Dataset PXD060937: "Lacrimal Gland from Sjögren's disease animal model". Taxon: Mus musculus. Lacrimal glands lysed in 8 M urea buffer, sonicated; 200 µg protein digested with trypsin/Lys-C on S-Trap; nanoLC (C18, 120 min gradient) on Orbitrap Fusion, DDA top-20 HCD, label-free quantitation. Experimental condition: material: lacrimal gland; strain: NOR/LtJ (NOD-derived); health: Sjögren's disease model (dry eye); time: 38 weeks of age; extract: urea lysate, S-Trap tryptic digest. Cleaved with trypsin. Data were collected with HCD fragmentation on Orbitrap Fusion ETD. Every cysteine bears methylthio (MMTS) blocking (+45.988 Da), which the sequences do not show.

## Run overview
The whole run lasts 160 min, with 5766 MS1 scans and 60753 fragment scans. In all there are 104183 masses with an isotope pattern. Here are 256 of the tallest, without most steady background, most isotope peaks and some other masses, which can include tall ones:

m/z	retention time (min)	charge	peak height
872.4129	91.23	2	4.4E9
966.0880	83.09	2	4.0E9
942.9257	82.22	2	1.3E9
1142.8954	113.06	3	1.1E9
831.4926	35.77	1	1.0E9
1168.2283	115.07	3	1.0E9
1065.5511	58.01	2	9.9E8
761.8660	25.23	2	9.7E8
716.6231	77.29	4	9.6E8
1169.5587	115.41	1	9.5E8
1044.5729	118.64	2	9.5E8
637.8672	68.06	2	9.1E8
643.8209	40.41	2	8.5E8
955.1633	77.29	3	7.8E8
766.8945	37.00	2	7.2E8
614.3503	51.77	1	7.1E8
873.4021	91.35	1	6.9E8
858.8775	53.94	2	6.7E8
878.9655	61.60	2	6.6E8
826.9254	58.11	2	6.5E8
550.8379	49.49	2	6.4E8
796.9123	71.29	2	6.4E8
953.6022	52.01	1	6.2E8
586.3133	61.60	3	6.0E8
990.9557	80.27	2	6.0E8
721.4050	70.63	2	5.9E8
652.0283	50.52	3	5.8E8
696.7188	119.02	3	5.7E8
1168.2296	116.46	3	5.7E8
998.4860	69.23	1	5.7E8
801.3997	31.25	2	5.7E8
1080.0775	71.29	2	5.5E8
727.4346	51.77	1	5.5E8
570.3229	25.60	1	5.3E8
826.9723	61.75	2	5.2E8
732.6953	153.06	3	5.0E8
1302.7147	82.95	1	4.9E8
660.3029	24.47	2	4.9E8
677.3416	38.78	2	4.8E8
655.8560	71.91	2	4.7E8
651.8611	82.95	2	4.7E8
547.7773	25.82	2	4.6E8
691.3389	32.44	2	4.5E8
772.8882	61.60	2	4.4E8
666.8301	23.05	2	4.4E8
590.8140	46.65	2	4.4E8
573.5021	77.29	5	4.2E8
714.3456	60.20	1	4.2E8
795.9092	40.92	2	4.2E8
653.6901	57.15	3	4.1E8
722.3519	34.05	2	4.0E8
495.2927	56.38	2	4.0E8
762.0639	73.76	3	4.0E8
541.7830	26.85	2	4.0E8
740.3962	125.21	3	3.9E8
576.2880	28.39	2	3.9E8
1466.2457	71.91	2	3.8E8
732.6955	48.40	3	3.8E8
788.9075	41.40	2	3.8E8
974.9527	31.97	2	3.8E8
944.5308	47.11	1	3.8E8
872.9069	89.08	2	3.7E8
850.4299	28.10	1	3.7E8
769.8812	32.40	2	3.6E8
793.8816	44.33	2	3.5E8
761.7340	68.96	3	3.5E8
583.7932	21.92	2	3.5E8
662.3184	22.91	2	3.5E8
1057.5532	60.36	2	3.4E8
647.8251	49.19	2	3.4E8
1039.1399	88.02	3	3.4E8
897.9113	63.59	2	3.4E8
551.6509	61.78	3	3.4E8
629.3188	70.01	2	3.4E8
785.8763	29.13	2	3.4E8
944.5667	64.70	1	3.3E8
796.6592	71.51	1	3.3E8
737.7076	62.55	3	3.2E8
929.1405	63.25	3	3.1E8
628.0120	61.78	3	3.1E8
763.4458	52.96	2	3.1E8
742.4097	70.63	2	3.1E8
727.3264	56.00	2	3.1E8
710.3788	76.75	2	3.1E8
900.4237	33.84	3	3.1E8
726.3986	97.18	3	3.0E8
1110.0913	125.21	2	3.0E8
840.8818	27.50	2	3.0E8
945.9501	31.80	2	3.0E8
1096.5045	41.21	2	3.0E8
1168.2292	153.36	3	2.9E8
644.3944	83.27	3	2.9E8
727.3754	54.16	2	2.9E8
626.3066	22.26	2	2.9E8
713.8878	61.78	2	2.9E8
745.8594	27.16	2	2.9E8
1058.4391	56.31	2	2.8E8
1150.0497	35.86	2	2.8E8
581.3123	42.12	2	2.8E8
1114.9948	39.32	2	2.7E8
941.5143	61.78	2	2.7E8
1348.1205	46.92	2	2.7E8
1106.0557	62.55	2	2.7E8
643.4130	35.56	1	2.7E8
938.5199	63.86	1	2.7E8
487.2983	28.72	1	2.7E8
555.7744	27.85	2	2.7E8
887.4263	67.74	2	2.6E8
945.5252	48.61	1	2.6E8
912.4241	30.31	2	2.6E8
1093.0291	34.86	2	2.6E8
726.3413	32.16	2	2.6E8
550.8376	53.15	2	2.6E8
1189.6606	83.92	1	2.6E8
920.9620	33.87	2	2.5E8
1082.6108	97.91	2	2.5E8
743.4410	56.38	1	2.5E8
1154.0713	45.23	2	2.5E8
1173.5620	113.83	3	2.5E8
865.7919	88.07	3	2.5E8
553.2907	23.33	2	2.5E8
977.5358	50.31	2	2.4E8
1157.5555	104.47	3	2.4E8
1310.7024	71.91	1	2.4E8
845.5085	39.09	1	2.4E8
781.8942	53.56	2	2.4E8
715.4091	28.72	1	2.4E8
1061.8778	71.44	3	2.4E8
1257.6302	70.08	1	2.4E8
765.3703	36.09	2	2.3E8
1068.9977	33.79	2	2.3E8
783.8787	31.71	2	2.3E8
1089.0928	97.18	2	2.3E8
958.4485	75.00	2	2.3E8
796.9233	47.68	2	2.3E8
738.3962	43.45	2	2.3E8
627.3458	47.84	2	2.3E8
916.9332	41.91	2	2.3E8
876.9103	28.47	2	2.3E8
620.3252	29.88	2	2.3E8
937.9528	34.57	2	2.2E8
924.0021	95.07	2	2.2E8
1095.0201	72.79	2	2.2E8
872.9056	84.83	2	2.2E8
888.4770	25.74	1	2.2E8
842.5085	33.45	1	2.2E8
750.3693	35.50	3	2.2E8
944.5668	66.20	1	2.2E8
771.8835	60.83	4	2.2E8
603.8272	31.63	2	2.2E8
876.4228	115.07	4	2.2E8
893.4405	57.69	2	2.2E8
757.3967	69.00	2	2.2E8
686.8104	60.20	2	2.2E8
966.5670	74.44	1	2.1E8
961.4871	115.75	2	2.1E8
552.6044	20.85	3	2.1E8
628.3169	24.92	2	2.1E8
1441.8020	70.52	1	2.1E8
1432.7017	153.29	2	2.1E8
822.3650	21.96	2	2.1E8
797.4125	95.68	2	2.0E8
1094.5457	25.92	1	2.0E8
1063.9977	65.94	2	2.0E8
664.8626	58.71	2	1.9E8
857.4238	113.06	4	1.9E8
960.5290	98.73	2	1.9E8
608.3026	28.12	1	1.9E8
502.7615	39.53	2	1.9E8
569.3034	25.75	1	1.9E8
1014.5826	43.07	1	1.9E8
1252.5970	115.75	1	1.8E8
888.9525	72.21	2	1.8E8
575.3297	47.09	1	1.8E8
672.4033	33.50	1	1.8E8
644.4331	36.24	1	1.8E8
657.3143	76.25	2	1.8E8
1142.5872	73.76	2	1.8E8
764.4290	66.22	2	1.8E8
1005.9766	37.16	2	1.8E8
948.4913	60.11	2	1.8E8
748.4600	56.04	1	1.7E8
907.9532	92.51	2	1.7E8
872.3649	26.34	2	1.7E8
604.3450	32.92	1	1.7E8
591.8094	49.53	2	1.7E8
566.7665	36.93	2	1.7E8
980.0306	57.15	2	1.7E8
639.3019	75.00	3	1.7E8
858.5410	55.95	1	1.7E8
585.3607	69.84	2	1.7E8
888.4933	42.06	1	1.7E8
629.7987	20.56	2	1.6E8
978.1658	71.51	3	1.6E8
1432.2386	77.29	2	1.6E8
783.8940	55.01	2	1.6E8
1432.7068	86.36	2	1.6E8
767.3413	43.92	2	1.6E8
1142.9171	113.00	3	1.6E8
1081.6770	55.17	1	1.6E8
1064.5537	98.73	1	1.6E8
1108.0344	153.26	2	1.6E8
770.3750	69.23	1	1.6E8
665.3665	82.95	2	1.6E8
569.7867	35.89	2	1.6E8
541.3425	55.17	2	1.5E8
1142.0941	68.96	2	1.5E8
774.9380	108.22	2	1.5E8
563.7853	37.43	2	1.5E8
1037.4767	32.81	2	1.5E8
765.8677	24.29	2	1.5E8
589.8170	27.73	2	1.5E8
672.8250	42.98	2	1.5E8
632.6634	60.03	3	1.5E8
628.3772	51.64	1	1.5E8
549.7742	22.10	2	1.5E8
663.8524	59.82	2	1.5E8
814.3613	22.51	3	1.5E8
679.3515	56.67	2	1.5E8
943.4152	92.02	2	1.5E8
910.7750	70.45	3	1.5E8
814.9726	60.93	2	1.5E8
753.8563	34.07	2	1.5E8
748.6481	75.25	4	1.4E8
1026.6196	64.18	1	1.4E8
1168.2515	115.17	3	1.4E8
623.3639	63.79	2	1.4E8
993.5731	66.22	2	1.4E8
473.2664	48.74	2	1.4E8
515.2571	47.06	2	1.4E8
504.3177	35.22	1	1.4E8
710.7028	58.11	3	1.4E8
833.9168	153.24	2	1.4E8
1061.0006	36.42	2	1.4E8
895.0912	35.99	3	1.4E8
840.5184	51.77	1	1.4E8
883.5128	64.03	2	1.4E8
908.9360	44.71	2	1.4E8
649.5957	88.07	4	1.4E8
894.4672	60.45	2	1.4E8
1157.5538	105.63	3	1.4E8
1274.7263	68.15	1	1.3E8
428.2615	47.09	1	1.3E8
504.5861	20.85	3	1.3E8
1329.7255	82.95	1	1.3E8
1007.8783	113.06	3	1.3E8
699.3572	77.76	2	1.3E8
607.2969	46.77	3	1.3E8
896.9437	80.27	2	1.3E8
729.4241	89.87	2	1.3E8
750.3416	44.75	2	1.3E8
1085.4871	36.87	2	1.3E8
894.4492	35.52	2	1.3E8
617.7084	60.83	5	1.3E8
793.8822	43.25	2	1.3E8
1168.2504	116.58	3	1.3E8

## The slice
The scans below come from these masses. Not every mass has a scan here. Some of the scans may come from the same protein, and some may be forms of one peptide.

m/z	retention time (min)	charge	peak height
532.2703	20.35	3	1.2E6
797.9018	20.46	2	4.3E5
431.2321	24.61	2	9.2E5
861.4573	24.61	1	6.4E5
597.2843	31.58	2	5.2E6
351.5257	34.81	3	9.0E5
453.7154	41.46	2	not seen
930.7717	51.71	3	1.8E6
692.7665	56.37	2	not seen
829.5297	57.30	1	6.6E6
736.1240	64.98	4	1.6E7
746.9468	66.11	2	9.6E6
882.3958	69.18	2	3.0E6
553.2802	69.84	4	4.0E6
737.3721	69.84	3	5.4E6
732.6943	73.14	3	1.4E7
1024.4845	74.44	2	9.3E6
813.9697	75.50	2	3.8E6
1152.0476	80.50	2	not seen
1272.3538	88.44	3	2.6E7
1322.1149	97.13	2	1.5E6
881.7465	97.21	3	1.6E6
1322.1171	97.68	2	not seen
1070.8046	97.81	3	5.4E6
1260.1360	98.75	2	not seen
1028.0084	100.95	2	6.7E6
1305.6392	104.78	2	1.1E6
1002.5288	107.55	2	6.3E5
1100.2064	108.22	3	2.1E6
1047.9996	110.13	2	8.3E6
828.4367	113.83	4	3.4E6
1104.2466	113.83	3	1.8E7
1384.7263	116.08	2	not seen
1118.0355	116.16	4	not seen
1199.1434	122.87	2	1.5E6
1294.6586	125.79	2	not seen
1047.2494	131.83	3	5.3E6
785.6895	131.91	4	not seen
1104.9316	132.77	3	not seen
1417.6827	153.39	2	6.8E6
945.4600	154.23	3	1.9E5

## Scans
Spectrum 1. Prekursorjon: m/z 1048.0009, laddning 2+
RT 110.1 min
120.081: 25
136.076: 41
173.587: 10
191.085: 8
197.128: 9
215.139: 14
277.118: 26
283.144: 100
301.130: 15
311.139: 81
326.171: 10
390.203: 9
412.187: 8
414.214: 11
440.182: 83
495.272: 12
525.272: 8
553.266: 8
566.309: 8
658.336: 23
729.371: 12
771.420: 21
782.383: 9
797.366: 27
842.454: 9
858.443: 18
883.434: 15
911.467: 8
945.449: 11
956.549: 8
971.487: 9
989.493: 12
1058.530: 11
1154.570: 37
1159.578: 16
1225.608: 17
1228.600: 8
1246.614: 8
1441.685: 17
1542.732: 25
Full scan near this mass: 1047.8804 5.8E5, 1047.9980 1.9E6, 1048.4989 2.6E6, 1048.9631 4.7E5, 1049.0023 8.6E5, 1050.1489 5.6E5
Match: YFEITSEAPFLHYLSMF (fairly high)
Protein: Coronin-1A (Coro1a, O89053)
Explained peaks:
120.081: imm F
136.076: imm Y
197.128: internal IT-H2O
215.139: internal IT
277.118: internal FE
283.144: a2
301.130: internal HY
311.139: b2
390.203: internal FEI
412.187: a3
414.214: internal LHY
440.182: b3
495.272: internal PFLH
525.272: a4
553.266: b4
658.336: internal PFLHY
771.420: internal PFLHYL
797.366: y6
1154.570: y9
1225.608: y10
1441.685: y12
1542.732: y13

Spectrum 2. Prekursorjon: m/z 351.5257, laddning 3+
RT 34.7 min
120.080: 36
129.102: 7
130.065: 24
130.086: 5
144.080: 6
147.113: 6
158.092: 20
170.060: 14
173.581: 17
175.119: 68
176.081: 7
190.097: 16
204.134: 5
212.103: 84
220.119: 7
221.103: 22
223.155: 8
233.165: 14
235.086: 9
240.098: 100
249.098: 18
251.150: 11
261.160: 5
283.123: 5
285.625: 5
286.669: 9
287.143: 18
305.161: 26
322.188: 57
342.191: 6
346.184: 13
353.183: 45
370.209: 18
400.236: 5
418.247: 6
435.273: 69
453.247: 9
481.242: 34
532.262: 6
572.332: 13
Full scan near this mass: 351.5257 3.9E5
Match: QE(-18.01)IQHLFR (fairly high)
Protein: Dolichyl-diphosphooligosaccharide--protein glycosyltransferase subunit 2 (Rpn2, Q9DBG6)
Explained peaks:
120.080: imm F
158.092: y1-NH3
175.119: y1
212.103: a2
223.155: internal HL-CO
233.165: internal LF-CO
240.098: b2
251.150: internal HL
261.160: internal LF
286.669: y4++
305.161: y2-NH3
322.188: y2
353.183: b3
418.247: y3-NH3
435.273: y3
453.247: a4
481.242: b4
572.332: y4

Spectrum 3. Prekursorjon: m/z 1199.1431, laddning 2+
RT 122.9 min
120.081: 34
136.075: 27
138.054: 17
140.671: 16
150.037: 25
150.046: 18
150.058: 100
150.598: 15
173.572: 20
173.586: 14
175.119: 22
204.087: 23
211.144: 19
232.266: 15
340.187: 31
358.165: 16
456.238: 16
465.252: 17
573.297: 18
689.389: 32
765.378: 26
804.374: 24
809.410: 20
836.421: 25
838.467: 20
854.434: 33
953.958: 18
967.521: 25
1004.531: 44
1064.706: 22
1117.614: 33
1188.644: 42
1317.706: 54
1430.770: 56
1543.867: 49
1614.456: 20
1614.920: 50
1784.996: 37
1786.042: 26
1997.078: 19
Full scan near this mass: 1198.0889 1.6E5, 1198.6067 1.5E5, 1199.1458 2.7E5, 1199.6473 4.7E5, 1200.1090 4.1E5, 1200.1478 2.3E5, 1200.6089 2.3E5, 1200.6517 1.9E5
Match: EGSPLEGLALLEALSEVVQSVEK (fairly high)
Protein: Elongator complex protein 1 (Elp1, Q7TT37)
Explained peaks:
211.144: internal PL
340.187: internal PLE
573.297: y5-NH3
689.389: y6
765.378: b8-H2O
836.421: b9-H2O
854.434: b9
967.521: b10
1004.531: y9
1117.614: y10
1188.644: y11
1317.706: y12
1430.770: y13
1543.867: y14
1614.920: y15
1784.996: y17

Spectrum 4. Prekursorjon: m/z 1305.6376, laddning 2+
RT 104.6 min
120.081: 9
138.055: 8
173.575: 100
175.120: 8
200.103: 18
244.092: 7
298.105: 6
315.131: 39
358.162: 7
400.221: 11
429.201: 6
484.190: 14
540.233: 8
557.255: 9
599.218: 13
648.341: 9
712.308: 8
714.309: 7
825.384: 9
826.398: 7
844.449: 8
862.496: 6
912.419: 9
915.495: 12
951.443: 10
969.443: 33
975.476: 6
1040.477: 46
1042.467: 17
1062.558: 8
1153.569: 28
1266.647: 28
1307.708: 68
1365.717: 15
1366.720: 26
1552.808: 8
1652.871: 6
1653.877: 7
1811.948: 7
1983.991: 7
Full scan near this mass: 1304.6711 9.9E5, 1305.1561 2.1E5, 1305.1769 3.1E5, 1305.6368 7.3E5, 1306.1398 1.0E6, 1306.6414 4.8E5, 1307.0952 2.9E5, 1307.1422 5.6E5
Match: AQDIEAGDGTTSVVIIAGSLLDSCTK (high)
Protein: T-complex protein 1 subunit delta (Cct4, P80315)
Explained peaks:
200.103: b2
244.092: internal QD
298.105: b3-NH3
315.131: b3
358.162: internal DIE
429.201: internal DIEA
484.190: y4
540.233: b5-NH3
557.255: b5
599.218: y5
712.308: y6
825.384: y7
912.419: y8
951.443: y9-H2O
969.443: y9
1040.477: y10
1153.569: y11
1266.647: y12
1365.717: y13
1552.808: b16-H2O
1652.871: y16
1653.877: y16 isotope

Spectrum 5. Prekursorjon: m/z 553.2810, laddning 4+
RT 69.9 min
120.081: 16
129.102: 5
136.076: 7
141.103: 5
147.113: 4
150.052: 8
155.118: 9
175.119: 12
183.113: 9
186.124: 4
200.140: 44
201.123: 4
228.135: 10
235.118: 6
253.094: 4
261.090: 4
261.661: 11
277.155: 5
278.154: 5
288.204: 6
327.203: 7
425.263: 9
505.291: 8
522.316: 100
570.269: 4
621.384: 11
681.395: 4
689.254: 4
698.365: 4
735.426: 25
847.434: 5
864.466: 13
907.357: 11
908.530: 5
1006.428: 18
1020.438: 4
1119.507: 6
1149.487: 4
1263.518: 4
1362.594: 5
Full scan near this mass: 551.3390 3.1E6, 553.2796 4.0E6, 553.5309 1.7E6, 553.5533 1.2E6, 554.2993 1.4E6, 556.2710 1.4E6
Match: NLVAFHDFSSDLENVPHLR (high)
Protein: Prolargin (Prelp, Q9JK53)
Explained peaks:
120.081: imm F
175.119: y1
200.140: a2
228.135: b2
235.118: internal PH
253.094: internal HD
261.661: y4++
288.204: y2
327.203: b3
425.263: y3
505.291: y4-NH3
522.316: y4
621.384: y5
735.426: y6
864.466: y7

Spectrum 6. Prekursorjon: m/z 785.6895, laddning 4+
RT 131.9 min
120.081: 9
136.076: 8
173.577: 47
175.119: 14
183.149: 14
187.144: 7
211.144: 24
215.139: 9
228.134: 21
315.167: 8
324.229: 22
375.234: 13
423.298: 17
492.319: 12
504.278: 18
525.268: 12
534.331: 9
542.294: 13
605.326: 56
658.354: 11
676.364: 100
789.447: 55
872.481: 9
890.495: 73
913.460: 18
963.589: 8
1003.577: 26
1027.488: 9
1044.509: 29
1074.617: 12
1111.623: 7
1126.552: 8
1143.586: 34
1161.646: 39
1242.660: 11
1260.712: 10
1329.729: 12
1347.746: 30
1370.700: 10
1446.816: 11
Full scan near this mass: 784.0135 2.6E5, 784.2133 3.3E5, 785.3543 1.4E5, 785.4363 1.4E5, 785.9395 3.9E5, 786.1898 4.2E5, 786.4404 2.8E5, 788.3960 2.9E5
Match: GGISNILEEMVVQPLLVSVSALTLATETVR (high)
Protein: T-complex protein 1 subunit delta (Cct4, P80315)
Explained peaks:
175.119: y1
183.149: internal PL-CO
187.144: internal LT-CO
211.144: internal PL
215.139: internal LT
228.134: b3
315.167: b4
324.229: internal PLL
375.234: y3
423.298: internal PLLV
504.278: y4
525.268: b6-NH3
542.294: b6
605.326: y5
658.354: y6-H2O
676.364: y6
789.447: y7
872.481: y8-H2O
890.495: y8
913.460: b9
1003.577: y9
1044.509: b10
1074.617: y10
1126.552: b11-NH3
1161.646: y11
1260.712: y12
1329.729: y13-H2O
1347.746: y13
1370.700: b13
1446.816: y14

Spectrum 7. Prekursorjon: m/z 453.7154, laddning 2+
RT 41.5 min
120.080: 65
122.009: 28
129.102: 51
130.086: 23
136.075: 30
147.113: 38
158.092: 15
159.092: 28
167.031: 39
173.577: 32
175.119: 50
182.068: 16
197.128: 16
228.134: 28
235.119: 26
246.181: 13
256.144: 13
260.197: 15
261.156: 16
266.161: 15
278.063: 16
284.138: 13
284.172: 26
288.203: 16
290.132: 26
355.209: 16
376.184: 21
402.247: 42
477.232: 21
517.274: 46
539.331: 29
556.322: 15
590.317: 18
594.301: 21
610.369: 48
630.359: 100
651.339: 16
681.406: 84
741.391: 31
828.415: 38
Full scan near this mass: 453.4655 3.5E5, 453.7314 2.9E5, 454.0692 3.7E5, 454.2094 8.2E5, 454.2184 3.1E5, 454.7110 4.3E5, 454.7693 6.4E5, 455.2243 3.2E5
Match: unassigned

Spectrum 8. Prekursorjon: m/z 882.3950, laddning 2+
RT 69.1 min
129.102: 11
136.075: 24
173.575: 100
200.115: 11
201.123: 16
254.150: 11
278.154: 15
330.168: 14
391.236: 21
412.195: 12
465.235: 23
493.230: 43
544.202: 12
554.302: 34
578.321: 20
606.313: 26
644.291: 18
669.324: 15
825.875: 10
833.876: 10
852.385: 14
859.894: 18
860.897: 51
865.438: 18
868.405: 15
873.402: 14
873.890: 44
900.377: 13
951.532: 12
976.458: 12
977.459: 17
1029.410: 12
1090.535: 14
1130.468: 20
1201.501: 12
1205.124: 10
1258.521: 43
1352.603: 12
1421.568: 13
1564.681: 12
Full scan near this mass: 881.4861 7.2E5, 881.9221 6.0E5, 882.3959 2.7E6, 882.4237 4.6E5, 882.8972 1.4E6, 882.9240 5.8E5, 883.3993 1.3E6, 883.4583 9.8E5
Match: LASAYGATELQDYCGR (fairly high)
Protein: Galectin-3-binding protein (Lgals3bp, Q07797)
Explained peaks:
136.075: imm Y
254.150: b3-H2O
544.202: y4
873.402: precursor-H2O++
873.890: precursor-NH3++
900.377: y7
1029.410: y8
1130.468: y9
1201.501: y10
1258.521: y11
1421.568: y12

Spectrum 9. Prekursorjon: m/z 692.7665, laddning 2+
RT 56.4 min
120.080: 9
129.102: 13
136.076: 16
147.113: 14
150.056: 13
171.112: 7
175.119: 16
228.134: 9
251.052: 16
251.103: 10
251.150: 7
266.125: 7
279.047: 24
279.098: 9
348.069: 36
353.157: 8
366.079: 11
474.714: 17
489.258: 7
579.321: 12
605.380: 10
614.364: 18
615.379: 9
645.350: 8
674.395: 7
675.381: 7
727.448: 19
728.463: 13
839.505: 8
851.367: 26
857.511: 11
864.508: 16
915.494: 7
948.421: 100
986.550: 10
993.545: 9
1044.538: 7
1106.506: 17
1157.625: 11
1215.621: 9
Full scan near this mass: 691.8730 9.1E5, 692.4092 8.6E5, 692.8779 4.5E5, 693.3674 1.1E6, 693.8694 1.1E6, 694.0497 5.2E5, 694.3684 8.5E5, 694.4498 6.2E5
Match: CESAPGCGVWQR (high)
Protein: Calnexin (Canx, P35564)
Explained peaks:
175.119: y1
251.052: a2
279.047: b2
348.069: b3-H2O
366.079: b3
474.714: y8++
489.258: y3
645.350: y5
851.367: y7
948.421: y8

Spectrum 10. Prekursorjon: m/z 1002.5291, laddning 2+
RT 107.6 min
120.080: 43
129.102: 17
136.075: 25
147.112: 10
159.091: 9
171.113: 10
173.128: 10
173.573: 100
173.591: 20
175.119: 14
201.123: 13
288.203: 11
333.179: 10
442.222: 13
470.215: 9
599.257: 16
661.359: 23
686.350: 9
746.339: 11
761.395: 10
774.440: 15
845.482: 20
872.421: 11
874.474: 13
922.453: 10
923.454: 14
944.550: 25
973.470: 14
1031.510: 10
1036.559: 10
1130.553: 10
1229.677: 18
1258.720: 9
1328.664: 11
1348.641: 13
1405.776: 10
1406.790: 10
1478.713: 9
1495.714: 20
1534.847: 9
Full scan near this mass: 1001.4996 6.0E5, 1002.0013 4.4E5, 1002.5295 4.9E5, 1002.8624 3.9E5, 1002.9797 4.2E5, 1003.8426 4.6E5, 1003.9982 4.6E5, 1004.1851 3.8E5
Match: FNAHEFATLVIDILSDAK (fairly high)
Protein: ARF GTPase-activating protein GIT2 (Git2, Q9JLQ2)
Explained peaks:
120.080: imm F
129.102: y1-H2O
147.112: y1
201.123: y2-NH3
333.179: y3
442.222: a4
470.215: b4
599.257: b5
746.339: b6
761.395: y7
874.474: y8
1031.510: b9
1130.553: b10
1258.720: y12
1405.776: y13
1406.790: y13 isotope
1534.847: y14

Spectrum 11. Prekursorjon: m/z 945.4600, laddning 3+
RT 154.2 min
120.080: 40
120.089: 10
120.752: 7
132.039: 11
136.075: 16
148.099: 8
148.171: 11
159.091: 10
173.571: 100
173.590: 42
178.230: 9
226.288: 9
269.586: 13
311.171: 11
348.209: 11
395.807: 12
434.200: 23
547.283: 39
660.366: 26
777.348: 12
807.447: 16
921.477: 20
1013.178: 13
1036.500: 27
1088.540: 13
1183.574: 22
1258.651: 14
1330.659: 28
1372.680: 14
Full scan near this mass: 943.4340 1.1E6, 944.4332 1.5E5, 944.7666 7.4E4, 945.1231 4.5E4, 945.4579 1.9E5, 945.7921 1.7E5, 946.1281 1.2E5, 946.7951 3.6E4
Match: SAIGLELWSMTSDIFFDNFIISGDR (fairly high)
Protein: Calnexin (Canx, P35564)
Explained peaks:
120.080: imm F
159.091: imm W
311.171: b4-H2O
434.200: y4
547.283: y5
660.366: y6
807.447: y7
921.477: y8
1036.500: y9
1088.540: b10
1183.574: y10
1330.659: y11

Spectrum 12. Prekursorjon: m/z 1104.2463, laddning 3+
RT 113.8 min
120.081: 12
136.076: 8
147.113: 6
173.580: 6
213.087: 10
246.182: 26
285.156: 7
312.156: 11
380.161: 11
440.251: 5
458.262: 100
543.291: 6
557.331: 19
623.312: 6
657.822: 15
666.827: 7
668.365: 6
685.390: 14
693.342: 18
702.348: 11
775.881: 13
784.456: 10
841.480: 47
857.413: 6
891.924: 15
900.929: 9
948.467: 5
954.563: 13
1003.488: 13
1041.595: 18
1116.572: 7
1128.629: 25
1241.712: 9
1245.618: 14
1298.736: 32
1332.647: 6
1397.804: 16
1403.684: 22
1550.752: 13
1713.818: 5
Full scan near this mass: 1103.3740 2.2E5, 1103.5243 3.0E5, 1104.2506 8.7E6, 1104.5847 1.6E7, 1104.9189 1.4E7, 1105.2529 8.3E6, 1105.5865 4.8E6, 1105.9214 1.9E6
Match: ASLDRPFTDLESAFYSIVGLSSLGVQVPDVK (high)
Protein: Dolichyl-diphosphooligosaccharide--protein glycosyltransferase subunit 2 (Rpn2, Q9DBG6)
Explained peaks:
120.081: imm F
136.076: imm Y
147.113: y1
213.087: internal PD
246.182: y2
285.156: internal GVQ
312.156: internal VPD
440.251: y4-H2O
458.262: y4
543.291: b5
557.331: y5
623.312: b11++
657.822: b12-H2O++
666.827: b12++
668.365: y6-NH3
685.390: y6
693.342: b13-H2O++
702.348: b13++
775.881: b14++
784.456: y7
841.480: y8
857.413: b15++
891.924: b16-H2O++
900.929: b16++
948.467: b17-H2O++
954.563: y9
1003.488: b9
1041.595: y10
1116.572: b10
1128.629: y11
1241.712: y12
1245.618: b11
1298.736: y13
1332.647: b12
1397.804: y14
1403.684: b13
1550.752: b14
1713.818: b15

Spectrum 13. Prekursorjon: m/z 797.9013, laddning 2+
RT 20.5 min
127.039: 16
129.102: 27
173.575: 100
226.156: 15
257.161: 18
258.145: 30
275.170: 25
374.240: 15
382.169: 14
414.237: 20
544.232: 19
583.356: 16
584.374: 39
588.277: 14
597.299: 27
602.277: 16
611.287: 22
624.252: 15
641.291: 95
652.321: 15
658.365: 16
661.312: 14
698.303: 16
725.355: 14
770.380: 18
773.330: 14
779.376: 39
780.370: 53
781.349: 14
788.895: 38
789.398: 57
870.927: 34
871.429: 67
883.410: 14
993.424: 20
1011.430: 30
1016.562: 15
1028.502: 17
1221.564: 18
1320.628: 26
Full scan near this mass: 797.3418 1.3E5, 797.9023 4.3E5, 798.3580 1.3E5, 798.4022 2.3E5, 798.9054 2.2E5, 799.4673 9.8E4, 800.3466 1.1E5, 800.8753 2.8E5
Match: EGTYQGHHTPIVQK (fairly high)
Protein: Cytochrome c oxidase subunit 3 (mt-Co3, P00416)
Explained peaks:
129.102: y1-H2O
257.161: y2-H2O
258.145: y2-NH3
275.170: y2
374.240: y3
584.374: y5
602.277: b11-H2O++
611.287: b11++
773.330: b7
788.895: precursor-H2O++
789.398: precursor-NH3++
993.424: b9-H2O
1011.430: b9
1016.562: y9
1221.564: b11
1320.628: b12

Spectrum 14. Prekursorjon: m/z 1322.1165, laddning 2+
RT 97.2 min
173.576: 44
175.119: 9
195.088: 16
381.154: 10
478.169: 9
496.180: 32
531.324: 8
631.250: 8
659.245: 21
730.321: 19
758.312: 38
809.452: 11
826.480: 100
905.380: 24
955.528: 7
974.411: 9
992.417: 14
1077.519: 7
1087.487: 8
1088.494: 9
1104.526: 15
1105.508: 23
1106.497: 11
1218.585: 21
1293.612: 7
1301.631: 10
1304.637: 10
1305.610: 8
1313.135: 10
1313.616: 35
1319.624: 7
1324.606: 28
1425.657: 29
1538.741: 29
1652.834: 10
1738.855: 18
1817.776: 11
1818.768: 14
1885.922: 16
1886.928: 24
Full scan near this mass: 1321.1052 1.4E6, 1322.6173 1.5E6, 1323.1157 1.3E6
Match: HGGEDYVFSLLTGYCEPPTGVSLR (high)
Protein: Cytochrome c1, heme protein, mitochondrial (Cyc1, Q9D0M3)
Explained peaks:
175.119: y1
195.088: b2
381.154: b4
478.169: b5-H2O
496.180: b5
531.324: y5
631.250: a6
659.245: b6
730.321: a7
758.312: b7
809.452: y8-NH3
826.480: y8
905.380: b8
955.528: y9
974.411: b9-H2O
992.417: b9
1087.487: b10-H2O
1088.494: b10-H2O isotope
1104.526: y10
1105.508: b10
1218.585: b11
1301.631: b12-H2O
1313.616: precursor-NH3++
1319.624: b12
1324.606: y12
1425.657: y13
1538.741: y14
1738.855: y16
1885.922: y17
1886.928: y17 isotope

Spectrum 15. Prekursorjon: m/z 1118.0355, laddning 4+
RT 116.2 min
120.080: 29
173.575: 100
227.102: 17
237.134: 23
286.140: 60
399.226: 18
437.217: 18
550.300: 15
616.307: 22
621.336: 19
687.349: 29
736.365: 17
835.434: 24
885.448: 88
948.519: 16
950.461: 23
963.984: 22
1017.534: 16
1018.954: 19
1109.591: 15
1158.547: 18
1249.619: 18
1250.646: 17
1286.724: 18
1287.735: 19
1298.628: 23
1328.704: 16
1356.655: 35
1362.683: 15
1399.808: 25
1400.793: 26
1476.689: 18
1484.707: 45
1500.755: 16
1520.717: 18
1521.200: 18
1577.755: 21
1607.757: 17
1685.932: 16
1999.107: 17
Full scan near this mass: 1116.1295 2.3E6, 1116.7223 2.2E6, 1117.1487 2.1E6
Match: GLDLQGFLNDLENAPEFSIFVLHACAHNPTGTDPTPEQWK selected as M+1 (low)
Protein: Aspartate aminotransferase, cytoplasmic (Got1, P05201), if the peptide is right
Explained peaks:
120.080: imm F
286.140: b3
399.226: b4
687.349: y5
885.448: y7
1158.547: y10
1298.628: b12-NH3
1356.655: y12
1484.707: y26++
1500.755: b14
1607.757: y14

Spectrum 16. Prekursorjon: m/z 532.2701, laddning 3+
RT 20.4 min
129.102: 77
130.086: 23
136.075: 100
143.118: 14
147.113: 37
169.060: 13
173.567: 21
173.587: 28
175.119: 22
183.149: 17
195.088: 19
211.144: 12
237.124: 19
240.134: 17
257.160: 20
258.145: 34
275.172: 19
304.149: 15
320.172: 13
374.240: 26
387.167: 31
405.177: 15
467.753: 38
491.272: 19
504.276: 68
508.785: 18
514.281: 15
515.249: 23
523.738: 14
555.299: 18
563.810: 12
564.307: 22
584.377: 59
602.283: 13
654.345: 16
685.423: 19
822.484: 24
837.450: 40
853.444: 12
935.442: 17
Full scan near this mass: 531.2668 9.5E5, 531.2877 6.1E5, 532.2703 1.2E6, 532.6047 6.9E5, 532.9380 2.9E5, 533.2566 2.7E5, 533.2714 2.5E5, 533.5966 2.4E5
Same neutral mass as scan 13, in a different charge state and at about the same time. Recurring here: that scan's y2, y3 and y5.
Match: EGTYQGHHTPIVQK (high)
Protein: Cytochrome c oxidase subunit 3 (mt-Co3, P00416)
Explained peaks:
129.102: y1-H2O
130.086: y1-NH3
136.075: imm Y
147.113: y1
169.060: b2-H2O
183.149: internal PI-CO
195.088: internal GH
211.144: internal PI
257.160: y2-H2O
258.145: y2-NH3
275.172: y2
374.240: y3
387.167: b7++
508.785: y9++
563.810: y10-H2O++
564.307: y10-NH3++
584.377: y5
602.283: b11-H2O++
654.345: y11++
685.423: y6
822.484: y7

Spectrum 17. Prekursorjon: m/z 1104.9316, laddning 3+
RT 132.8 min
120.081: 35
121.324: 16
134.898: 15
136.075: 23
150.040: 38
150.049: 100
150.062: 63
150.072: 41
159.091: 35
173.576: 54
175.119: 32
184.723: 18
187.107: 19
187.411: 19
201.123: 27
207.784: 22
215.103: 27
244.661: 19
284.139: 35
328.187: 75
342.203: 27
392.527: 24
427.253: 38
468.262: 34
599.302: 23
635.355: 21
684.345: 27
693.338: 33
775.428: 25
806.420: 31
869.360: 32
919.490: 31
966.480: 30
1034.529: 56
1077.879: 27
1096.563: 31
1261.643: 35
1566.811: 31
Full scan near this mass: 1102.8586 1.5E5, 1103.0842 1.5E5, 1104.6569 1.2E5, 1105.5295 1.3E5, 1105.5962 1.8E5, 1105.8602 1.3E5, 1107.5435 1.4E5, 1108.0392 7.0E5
Match: DVLVLTPWLAPIIWEGTFNIDILNEQFR (fairly high)
Protein: Histo-blood group ABO system transferase (Abo, P38649)
Explained peaks:
120.081: imm F
159.091: imm W
175.119: y1
187.107: a2
215.103: b2
328.187: b3
342.203: internal IDI
427.253: b4
468.262: internal PWLA
693.338: y5
806.420: y6
919.490: y7
1034.529: y8
1261.643: y10
1566.811: y13

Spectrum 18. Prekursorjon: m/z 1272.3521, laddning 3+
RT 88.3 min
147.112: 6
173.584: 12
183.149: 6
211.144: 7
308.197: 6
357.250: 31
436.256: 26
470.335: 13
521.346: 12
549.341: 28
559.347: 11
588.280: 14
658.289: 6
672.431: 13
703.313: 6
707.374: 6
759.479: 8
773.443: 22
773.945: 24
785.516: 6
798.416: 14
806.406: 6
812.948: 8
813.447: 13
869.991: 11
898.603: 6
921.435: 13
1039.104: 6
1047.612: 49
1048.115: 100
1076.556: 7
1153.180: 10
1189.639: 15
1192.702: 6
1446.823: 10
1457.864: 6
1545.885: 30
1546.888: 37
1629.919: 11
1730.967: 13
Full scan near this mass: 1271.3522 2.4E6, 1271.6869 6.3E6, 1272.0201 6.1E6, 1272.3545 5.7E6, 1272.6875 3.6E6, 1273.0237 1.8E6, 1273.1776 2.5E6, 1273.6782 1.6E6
Match: (-17.03)-QIQHPTASLIAKVATAQDDITGDGTTSNVLIIGELLK (low)
Protein: T-complex protein 1 subunit zeta (Cct6a, P80317), if the peptide is right
Explained peaks:
147.112: y1
559.347: y5
672.431: y6
785.516: y7
898.603: y8
1457.864: y14
1629.919: y16
1730.967: y17
Another precursor seems to contribute: LSSSFGNLDPFGTGQPLPPLQIPQQSAQHSIVLPLK/3 at m/z 1271.35, with y3 357.250, y4 470.335, b8 806.406, b9 921.435, y11 1192.702, y14 1545.885

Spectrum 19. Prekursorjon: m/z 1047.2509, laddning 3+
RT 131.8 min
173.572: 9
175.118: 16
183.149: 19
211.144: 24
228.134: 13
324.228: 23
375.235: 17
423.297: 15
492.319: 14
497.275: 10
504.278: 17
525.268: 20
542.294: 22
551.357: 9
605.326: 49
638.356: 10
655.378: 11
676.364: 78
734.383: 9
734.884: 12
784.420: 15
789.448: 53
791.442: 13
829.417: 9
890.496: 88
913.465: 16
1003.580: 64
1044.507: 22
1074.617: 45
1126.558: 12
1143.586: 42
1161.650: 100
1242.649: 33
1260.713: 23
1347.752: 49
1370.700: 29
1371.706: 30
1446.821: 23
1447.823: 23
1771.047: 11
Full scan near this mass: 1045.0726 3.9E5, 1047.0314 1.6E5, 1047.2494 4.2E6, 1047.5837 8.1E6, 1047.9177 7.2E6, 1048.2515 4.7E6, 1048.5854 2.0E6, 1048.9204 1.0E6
Same neutral mass as scan 6, in a different charge state and at about the same time. Recurring here: scan 6's y7, y8, y9, y10, y11, y12, y13 and y14.
Match: GGISNILEEMVVQPLLVSVSALTLATETVR (high)
Protein: T-complex protein 1 subunit delta (Cct4, P80315)
Explained peaks:
175.118: y1
183.149: internal PL-CO
211.144: internal PL
228.134: b3
324.228: internal PLL
375.235: y3
423.297: internal PLLV
504.278: y4
525.268: b6-NH3
542.294: b6
605.326: y5
638.356: b7-NH3
655.378: b7
676.364: y6
784.420: b8
789.448: y7
890.496: y8
913.465: b9
1003.580: y9
1044.507: b10
1074.617: y10
1161.650: y11
1242.649: b12
1260.713: y12
1347.752: y13
1370.700: b13
1371.706: b13 isotope
1446.821: y14
1447.823: y14 isotope

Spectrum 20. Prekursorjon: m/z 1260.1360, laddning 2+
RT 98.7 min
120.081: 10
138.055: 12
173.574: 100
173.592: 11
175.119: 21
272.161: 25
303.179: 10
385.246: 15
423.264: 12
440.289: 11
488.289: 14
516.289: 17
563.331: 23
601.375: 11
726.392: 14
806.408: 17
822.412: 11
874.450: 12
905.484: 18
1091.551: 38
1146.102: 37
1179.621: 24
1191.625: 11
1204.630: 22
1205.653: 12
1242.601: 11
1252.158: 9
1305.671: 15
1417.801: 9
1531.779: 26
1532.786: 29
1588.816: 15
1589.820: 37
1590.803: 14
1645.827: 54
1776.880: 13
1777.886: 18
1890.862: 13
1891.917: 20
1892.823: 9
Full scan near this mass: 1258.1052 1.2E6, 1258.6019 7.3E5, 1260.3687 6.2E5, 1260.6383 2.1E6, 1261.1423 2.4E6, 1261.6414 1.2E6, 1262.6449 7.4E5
Match: TGILMLNMGGPETLGEVQDFLQR (high)
Protein: Ferrochelatase, mitochondrial (Fech, P22315)
Explained peaks:
120.081: imm F
175.119: y1
272.161: b3
303.179: y2
385.246: b4
488.289: a5
516.289: b5
563.331: y4
726.392: b7-NH3
806.408: y6
874.450: b8
905.484: y7
1091.551: y9
1204.630: y10
1305.671: y11
1531.779: y13
1532.786: y13 isotope
1588.816: y14
1645.827: y15
1776.880: y16
1777.886: y16 isotope

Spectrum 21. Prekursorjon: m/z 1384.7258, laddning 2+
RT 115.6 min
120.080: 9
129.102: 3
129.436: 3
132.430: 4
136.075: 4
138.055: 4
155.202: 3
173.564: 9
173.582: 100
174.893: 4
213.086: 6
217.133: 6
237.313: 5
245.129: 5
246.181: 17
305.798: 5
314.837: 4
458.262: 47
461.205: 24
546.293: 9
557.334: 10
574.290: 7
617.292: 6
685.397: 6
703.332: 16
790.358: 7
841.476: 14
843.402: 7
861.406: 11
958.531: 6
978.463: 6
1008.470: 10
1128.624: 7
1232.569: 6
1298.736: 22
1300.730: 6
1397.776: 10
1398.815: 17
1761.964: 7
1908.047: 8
Compared with scan 12, this peptide measures about 542.28 Da lighter. Shared peaks include scan 12's y2, y4, y5, y6, y8, y11, y13 and y14. Moved by the same mass: that scan's b9 to 461.205 (b4 here), b10 to 574.290 (b5 here), b11 to 703.332 (b6 here), b12 to 790.358 (b7 here), b13 to 861.406 (b8 here).
Match: PFTDLESAFYSIVGLSSLGVQVPDVK (high)
Protein: Dolichyl-diphosphooligosaccharide--protein glycosyltransferase subunit 2 (Rpn2, Q9DBG6)
Explained peaks:
120.080: imm F
129.102: y1-H2O
136.075: imm Y
213.086: internal PD
217.133: a2
245.129: b2
246.181: y2
458.262: y4
461.205: b4
546.293: a5
557.334: y5
574.290: b5
685.397: y6
703.332: b6
790.358: b7
841.476: y8
843.402: b8-H2O
861.406: b8
1008.470: b9
1128.624: y11
1298.736: y13
1397.776: y14
1908.047: y18

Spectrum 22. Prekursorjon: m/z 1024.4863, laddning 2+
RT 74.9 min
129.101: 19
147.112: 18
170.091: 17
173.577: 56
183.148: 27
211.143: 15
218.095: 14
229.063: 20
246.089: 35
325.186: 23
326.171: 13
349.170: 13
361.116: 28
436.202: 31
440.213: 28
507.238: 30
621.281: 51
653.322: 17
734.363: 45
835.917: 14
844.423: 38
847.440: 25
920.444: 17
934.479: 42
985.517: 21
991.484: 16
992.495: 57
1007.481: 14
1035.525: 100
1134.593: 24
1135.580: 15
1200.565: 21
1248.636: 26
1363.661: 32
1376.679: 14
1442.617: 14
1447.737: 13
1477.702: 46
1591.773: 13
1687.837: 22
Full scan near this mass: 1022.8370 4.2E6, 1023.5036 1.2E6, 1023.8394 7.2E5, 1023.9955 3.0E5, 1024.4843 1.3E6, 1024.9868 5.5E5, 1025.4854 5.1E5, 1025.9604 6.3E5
Match: NMDPLNDNVTSLLNASSDK (high)
Protein: Myosin-11 (Myh11, O08638)
Explained peaks:
129.101: y1-H2O
147.112: y1
183.148: internal PL-CO
211.143: internal PL
218.095: a2
229.063: b2-NH3
246.089: b2
325.186: internal PLN
326.171: internal DPL
349.170: y3
361.116: b3
436.202: y4
440.213: internal DPLN
507.238: y5
621.281: y6
653.322: internal PLNDNV
734.363: y7
835.917: y16-NH3++
844.423: y16++
847.440: y8
934.479: y9
1035.525: y10
1134.593: y11
1248.636: y12
1363.661: y13
1477.702: y14
1687.837: y16

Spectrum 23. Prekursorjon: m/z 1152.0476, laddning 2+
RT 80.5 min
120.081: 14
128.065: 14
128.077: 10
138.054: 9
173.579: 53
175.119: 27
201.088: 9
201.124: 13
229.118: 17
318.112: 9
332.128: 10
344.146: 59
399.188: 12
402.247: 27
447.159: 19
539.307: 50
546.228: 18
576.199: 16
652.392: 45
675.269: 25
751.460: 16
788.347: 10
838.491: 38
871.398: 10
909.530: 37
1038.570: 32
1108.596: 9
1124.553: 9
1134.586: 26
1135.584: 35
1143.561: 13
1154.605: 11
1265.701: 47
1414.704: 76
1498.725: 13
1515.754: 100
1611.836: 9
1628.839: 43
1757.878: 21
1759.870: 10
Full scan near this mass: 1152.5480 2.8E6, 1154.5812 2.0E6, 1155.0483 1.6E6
Match: VEDMAELTCLNEASVLHNLR (high)
Protein: Myosin-11 (Myh11, O08638)
Explained peaks:
175.119: y1
201.088: internal AE
201.124: a2
229.118: b2
318.112: internal DMA
332.128: internal MAE
344.146: b3
402.247: y3
447.159: internal EDMA
539.307: y4
546.228: b5
652.392: y5
675.269: b6
751.460: y6
788.347: b7
838.491: y7
871.398: b8-H2O
909.530: y8
1038.570: y9
1135.584: y10-NH3
1265.701: y11
1414.704: y12
1498.725: y13-NH3
1515.754: y13
1628.839: y14
1757.878: y15

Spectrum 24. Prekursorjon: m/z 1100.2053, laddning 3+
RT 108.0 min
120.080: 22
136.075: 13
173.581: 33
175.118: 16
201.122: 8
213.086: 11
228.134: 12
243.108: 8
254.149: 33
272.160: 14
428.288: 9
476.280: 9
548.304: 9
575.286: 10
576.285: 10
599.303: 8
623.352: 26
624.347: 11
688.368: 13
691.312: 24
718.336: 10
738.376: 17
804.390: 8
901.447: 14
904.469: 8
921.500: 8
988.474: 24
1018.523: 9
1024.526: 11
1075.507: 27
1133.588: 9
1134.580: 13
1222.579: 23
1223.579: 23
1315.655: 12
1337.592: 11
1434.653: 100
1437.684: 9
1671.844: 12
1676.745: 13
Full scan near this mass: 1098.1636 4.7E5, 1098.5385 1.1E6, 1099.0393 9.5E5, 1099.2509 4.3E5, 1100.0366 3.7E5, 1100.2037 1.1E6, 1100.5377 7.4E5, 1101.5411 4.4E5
Match: GTLLYGTPTMFVDILNQPDFSSYDFTSIR (high)
Protein: Medium-chain acyl-CoA ligase ACSF2, mitochondrial (Acsf2, Q8VCW8)
Explained peaks:
120.080: imm F
136.075: imm Y
175.118: y1
201.122: internal SI
213.086: internal PD
228.134: internal LN
243.108: internal NQ
254.149: b3-H2O
272.160: b3
476.280: y4
548.304: b5
576.285: internal PTMFV
623.352: y5
688.368: b7-H2O
691.312: internal PTMFVD
738.376: y6
901.447: y7
904.469: b9
988.474: y8
1075.507: y9
1222.579: y10
1223.579: y10 isotope
1337.592: y11
1434.653: y12
1676.745: y14

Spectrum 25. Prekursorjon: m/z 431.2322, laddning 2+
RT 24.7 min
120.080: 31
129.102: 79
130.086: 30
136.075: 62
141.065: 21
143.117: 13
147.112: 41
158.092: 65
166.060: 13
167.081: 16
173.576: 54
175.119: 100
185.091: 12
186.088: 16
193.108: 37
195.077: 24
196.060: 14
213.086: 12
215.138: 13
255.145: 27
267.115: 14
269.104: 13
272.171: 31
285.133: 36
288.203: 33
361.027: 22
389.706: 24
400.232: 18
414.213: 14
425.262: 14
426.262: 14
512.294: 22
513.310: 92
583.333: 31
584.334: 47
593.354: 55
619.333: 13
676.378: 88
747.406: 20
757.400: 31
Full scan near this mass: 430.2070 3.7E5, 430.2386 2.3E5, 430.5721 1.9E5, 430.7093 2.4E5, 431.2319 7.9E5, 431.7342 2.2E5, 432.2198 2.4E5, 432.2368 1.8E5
Match: NAYLQPR (high)
Protein: Histo-blood group ABO system transferase (Abo, P38649)
Explained peaks:
136.075: imm Y
158.092: a2
175.119: y1
186.088: b2
255.145: y2-NH3
272.171: y2
400.232: y3
513.310: y4
676.378: y5
747.406: y6

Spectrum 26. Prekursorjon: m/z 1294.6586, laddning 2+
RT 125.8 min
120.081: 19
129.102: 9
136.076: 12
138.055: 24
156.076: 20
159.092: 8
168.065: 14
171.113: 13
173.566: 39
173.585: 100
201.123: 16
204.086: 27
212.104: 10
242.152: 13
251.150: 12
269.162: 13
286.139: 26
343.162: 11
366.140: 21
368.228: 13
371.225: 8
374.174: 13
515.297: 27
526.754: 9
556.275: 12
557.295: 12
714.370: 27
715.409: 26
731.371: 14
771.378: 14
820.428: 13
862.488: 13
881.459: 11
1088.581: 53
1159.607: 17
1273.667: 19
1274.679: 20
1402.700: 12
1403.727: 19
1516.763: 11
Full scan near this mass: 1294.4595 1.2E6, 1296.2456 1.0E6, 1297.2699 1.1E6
Match: GLDLQGFLNDLENAPEFSIFVLH (high)
Protein: Aspartate aminotransferase, cytoplasmic (Got1, P05201)
Explained peaks:
120.081: imm F
156.076: y1
171.113: b2
251.150: y2-H2O
269.162: y2
286.139: b3
343.162: internal LND
368.228: y3
515.297: y4
715.409: y6
731.371: b7
862.488: y7
1088.581: y9
1159.607: y10
1273.667: y11
1274.679: y11 isotope
1402.700: y12

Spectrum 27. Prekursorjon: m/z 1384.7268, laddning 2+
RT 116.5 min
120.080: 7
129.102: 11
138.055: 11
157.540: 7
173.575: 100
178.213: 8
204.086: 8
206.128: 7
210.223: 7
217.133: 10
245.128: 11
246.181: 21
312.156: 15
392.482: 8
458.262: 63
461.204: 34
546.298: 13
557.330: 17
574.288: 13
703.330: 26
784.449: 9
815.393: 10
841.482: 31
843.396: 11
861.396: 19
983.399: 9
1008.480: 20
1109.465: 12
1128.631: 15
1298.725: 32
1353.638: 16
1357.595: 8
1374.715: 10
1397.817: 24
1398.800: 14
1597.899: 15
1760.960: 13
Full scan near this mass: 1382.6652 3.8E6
The same precursor as scan 21. The peaks in common include scan 21's b8, b9, y2, y4, y5, y8, y11 and y13.
Match: PFTDLESAFYSIVGLSSLGVQVPDVK (high)
Protein: Dolichyl-diphosphooligosaccharide--protein glycosyltransferase subunit 2 (Rpn2, Q9DBG6)
Explained peaks:
120.080: imm F
129.102: y1-H2O
217.133: a2
245.128: b2
246.181: y2
312.156: internal VPD
458.262: y4
461.204: b4
557.330: y5
574.288: b5
703.330: b6
784.449: y7
841.482: y8
843.396: b8-H2O
861.396: b8
1008.480: b9
1128.631: y11
1298.725: y13
1353.638: b12-H2O
1397.817: y14
1597.899: y16
1760.960: y17

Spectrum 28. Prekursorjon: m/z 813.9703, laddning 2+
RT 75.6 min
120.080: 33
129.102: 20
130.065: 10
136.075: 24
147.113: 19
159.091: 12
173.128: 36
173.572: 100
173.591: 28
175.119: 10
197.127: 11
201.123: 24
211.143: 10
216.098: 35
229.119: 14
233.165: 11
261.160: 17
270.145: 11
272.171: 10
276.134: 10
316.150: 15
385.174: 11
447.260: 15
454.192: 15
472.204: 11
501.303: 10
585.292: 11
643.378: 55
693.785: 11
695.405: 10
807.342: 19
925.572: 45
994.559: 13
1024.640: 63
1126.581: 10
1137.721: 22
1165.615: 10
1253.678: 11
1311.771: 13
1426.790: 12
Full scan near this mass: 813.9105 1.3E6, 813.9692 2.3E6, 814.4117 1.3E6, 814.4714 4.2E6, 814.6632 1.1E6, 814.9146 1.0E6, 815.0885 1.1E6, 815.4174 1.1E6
Match: SIDSSIVLPLTLGSPK (fairly high)
Protein: Endoplasmic reticulum transmembrane helix translocase (Atp13a1, Q9EPE9)
Explained peaks:
129.102: y1-H2O
147.113: y1
173.128: a2
201.123: b2
316.150: b3
385.174: b4-H2O
472.204: b5-H2O
501.303: y5
585.292: b6-H2O
925.572: y9
1024.640: y10
1137.721: y11

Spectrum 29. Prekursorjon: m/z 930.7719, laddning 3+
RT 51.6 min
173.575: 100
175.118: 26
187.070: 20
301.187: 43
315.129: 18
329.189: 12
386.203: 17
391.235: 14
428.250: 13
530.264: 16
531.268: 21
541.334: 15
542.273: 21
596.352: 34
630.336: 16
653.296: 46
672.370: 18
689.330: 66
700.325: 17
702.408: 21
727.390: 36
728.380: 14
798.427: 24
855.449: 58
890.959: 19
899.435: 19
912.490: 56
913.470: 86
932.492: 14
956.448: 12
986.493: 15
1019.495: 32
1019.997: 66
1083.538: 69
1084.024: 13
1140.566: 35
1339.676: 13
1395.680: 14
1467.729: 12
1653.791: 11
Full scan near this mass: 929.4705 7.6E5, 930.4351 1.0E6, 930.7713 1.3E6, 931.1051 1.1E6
Match: not identified

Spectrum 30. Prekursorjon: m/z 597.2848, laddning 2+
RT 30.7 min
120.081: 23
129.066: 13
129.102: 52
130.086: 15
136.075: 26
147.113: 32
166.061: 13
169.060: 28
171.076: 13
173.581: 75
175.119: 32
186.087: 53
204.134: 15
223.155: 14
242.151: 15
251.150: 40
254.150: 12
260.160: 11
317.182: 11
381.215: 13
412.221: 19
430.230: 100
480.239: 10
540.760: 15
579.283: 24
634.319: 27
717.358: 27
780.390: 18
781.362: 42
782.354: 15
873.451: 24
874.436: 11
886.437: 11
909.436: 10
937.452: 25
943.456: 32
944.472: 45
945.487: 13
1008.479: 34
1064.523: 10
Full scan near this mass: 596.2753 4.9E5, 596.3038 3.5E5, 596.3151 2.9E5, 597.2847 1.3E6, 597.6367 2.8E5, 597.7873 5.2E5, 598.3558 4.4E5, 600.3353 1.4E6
Match: unassigned

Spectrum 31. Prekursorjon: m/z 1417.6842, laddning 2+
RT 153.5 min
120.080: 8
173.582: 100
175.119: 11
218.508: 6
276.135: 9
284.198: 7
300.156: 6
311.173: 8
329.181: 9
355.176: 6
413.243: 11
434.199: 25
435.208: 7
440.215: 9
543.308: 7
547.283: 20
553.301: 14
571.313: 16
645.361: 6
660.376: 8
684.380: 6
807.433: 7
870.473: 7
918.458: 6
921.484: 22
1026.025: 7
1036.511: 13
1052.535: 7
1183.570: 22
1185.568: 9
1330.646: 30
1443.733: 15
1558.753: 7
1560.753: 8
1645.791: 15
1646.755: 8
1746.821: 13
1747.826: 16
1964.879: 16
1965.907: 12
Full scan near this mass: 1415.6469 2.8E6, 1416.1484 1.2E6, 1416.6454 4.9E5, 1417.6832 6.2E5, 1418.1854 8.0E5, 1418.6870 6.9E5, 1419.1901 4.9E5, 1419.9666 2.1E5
The same neutral mass as scan 11, at another charge. Shared peaks include scan 11's y4, y5, y6, y7, y8, y9, y10 and y11.
Match: SAIGLELWSMTSDIFFDNFIISGDR (high)
Protein: Calnexin (Canx, P35564)
Explained peaks:
120.080: imm F
175.119: y1
284.198: internal IGL
300.156: internal GLE
311.173: b4-H2O
329.181: b4
413.243: internal IGLE
434.199: y4
547.283: y5
553.301: b6-H2O
571.313: b6
660.376: y6
684.380: b7
807.433: y7
870.473: b8
921.484: y8
1036.511: y9
1183.570: y10
1330.646: y11
1443.733: y12
1558.753: y13
1645.791: y14
1746.821: y15
1747.826: y15 isotope
1964.879: y17

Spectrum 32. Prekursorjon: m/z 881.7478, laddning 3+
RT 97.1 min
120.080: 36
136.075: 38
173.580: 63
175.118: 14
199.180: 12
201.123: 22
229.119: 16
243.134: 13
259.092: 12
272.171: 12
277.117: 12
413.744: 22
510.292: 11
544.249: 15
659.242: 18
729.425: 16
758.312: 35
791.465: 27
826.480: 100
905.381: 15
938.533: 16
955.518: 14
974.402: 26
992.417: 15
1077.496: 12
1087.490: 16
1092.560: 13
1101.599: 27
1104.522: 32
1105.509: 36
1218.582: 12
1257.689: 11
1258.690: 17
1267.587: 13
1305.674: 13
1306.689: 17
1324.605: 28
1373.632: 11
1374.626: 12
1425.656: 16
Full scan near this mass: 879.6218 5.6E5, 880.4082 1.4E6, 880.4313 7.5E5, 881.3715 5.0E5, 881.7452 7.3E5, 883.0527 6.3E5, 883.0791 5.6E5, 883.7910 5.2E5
The same neutral mass as scan 14, at another charge and at about the same time. Recurring here: scan 14's b10, b11, y1, y8, y9, y10, y12 and y13.
Match: HGGEDYVFSLLTGYCEPPTGVSLR (high)
Protein: Cytochrome c1, heme protein, mitochondrial (Cyc1, Q9D0M3)
Explained peaks:
120.080: imm F
136.075: imm Y
175.118: y1
201.123: internal SL
413.744: y8++
544.249: b10-H2O++
659.242: b6
729.425: y7
758.312: b7
826.480: y8
905.381: b8
955.518: y9
974.402: b9-H2O
992.417: b9
1077.496: a10
1087.490: b10-H2O
1104.522: y10
1105.509: b10
1218.582: b11
1267.587: y11
1324.605: y12
1425.656: y13

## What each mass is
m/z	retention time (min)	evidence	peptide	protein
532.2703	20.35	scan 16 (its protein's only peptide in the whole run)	EGTYQGHHTPIVQK	mt-Co3 (rests on one peptide)
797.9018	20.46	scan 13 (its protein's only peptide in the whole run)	EGTYQGHHTPIVQK	mt-Co3 (rests on one peptide)
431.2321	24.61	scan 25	NAYLQPR	Abo
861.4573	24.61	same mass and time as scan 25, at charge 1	NAYLQPR	Abo
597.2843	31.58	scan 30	no label	-
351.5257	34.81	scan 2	QE(-18.01)IQHLFR	Rpn2
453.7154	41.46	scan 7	no label	-
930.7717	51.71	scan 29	no label	-
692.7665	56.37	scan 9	CESAPGCGVWQR	Canx
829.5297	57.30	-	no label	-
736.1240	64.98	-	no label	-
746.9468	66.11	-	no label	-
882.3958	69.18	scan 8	LASAYGATELQDYCGR	Lgals3bp
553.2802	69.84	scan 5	NLVAFHDFSSDLENVPHLR	Prelp
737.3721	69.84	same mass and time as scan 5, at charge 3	NLVAFHDFSSDLENVPHLR	Prelp
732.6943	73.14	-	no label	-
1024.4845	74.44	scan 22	NMDPLNDNVTSLLNASSDK	Myh11
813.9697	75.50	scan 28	SIDSSIVLPLTLGSPK	Atp13a1
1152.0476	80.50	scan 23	VEDMAELTCLNEASVLHNLR	Myh11
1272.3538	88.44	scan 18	(-17.03)-QIQHPTASLIAKVATAQDDITGDGTTSNVLIIGELLK (uncertain)	Cct6a, if the peptide is right
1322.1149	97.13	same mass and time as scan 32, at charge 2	HGGEDYVFSLLTGYCEPPTGVSLR	Cyc1
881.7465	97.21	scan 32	HGGEDYVFSLLTGYCEPPTGVSLR	Cyc1
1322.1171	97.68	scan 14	HGGEDYVFSLLTGYCEPPTGVSLR	Cyc1
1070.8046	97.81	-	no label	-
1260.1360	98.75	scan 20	TGILMLNMGGPETLGEVQDFLQR	Fech
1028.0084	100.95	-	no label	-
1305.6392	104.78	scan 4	AQDIEAGDGTTSVVIIAGSLLDSCTK	Cct4
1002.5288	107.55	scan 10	FNAHEFATLVIDILSDAK	Git2
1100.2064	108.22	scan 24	GTLLYGTPTMFVDILNQPDFSSYDFTSIR	Acsf2
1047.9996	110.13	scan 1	YFEITSEAPFLHYLSMF	Coro1a
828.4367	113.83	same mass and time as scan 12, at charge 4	ASLDRPFTDLESAFYSIVGLSSLGVQVPDVK	Rpn2
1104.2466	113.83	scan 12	ASLDRPFTDLESAFYSIVGLSSLGVQVPDVK	Rpn2
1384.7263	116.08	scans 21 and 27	PFTDLESAFYSIVGLSSLGVQVPDVK	Rpn2
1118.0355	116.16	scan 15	GLDLQGFLNDLENAPEFSIFVLHACAHNPTGTDPTPEQWK selected as M+1 (uncertain)	Got1, if the peptide is right
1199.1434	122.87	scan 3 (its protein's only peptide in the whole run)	EGSPLEGLALLEALSEVVQSVEK	Elp1 (rests on one peptide)
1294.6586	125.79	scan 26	GLDLQGFLNDLENAPEFSIFVLH	Got1
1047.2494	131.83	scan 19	GGISNILEEMVVQPLLVSVSALTLATETVR	Cct4
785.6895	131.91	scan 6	GGISNILEEMVVQPLLVSVSALTLATETVR	Cct4
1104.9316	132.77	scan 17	DVLVLTPWLAPIIWEGTFNIDILNEQFR	Abo
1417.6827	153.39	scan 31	SAIGLELWSMTSDIFFDNFIISGDR	Canx
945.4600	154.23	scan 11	SAIGLELWSMTSDIFFDNFIISGDR	Canx

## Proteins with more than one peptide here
- Scans 2, 12, 21 and 27: 3 peptides of Dolichyl-diphosphooligosaccharide--protein glycosyltransferase subunit 2 (Rpn2, Q9DBG6). These scans cover residues 39-69 and 524-531 of its 631 residues.
- Scans 4, 6 and 19: 2 peptides of T-complex protein 1 subunit delta (Cct4, P80315). These scans cover residues 97-122 and 498-527 of its 539 residues.
- Scans 9, 11 and 31: 2 peptides of Calnexin (Canx, P35564). These scans cover residues 361-372 and 421-445 of its 591 residues.
- Scans 17 and 25: 2 peptides of Histo-blood group ABO system transferase (Abo, P38649). These scans cover residues 48-54 and 62-89 of its 332 residues.
- Scans 22 and 23: 2 peptides of Myosin-11 (Myh11, O08638). These scans cover residues 87-106 and 595-613 of its 1972 residues.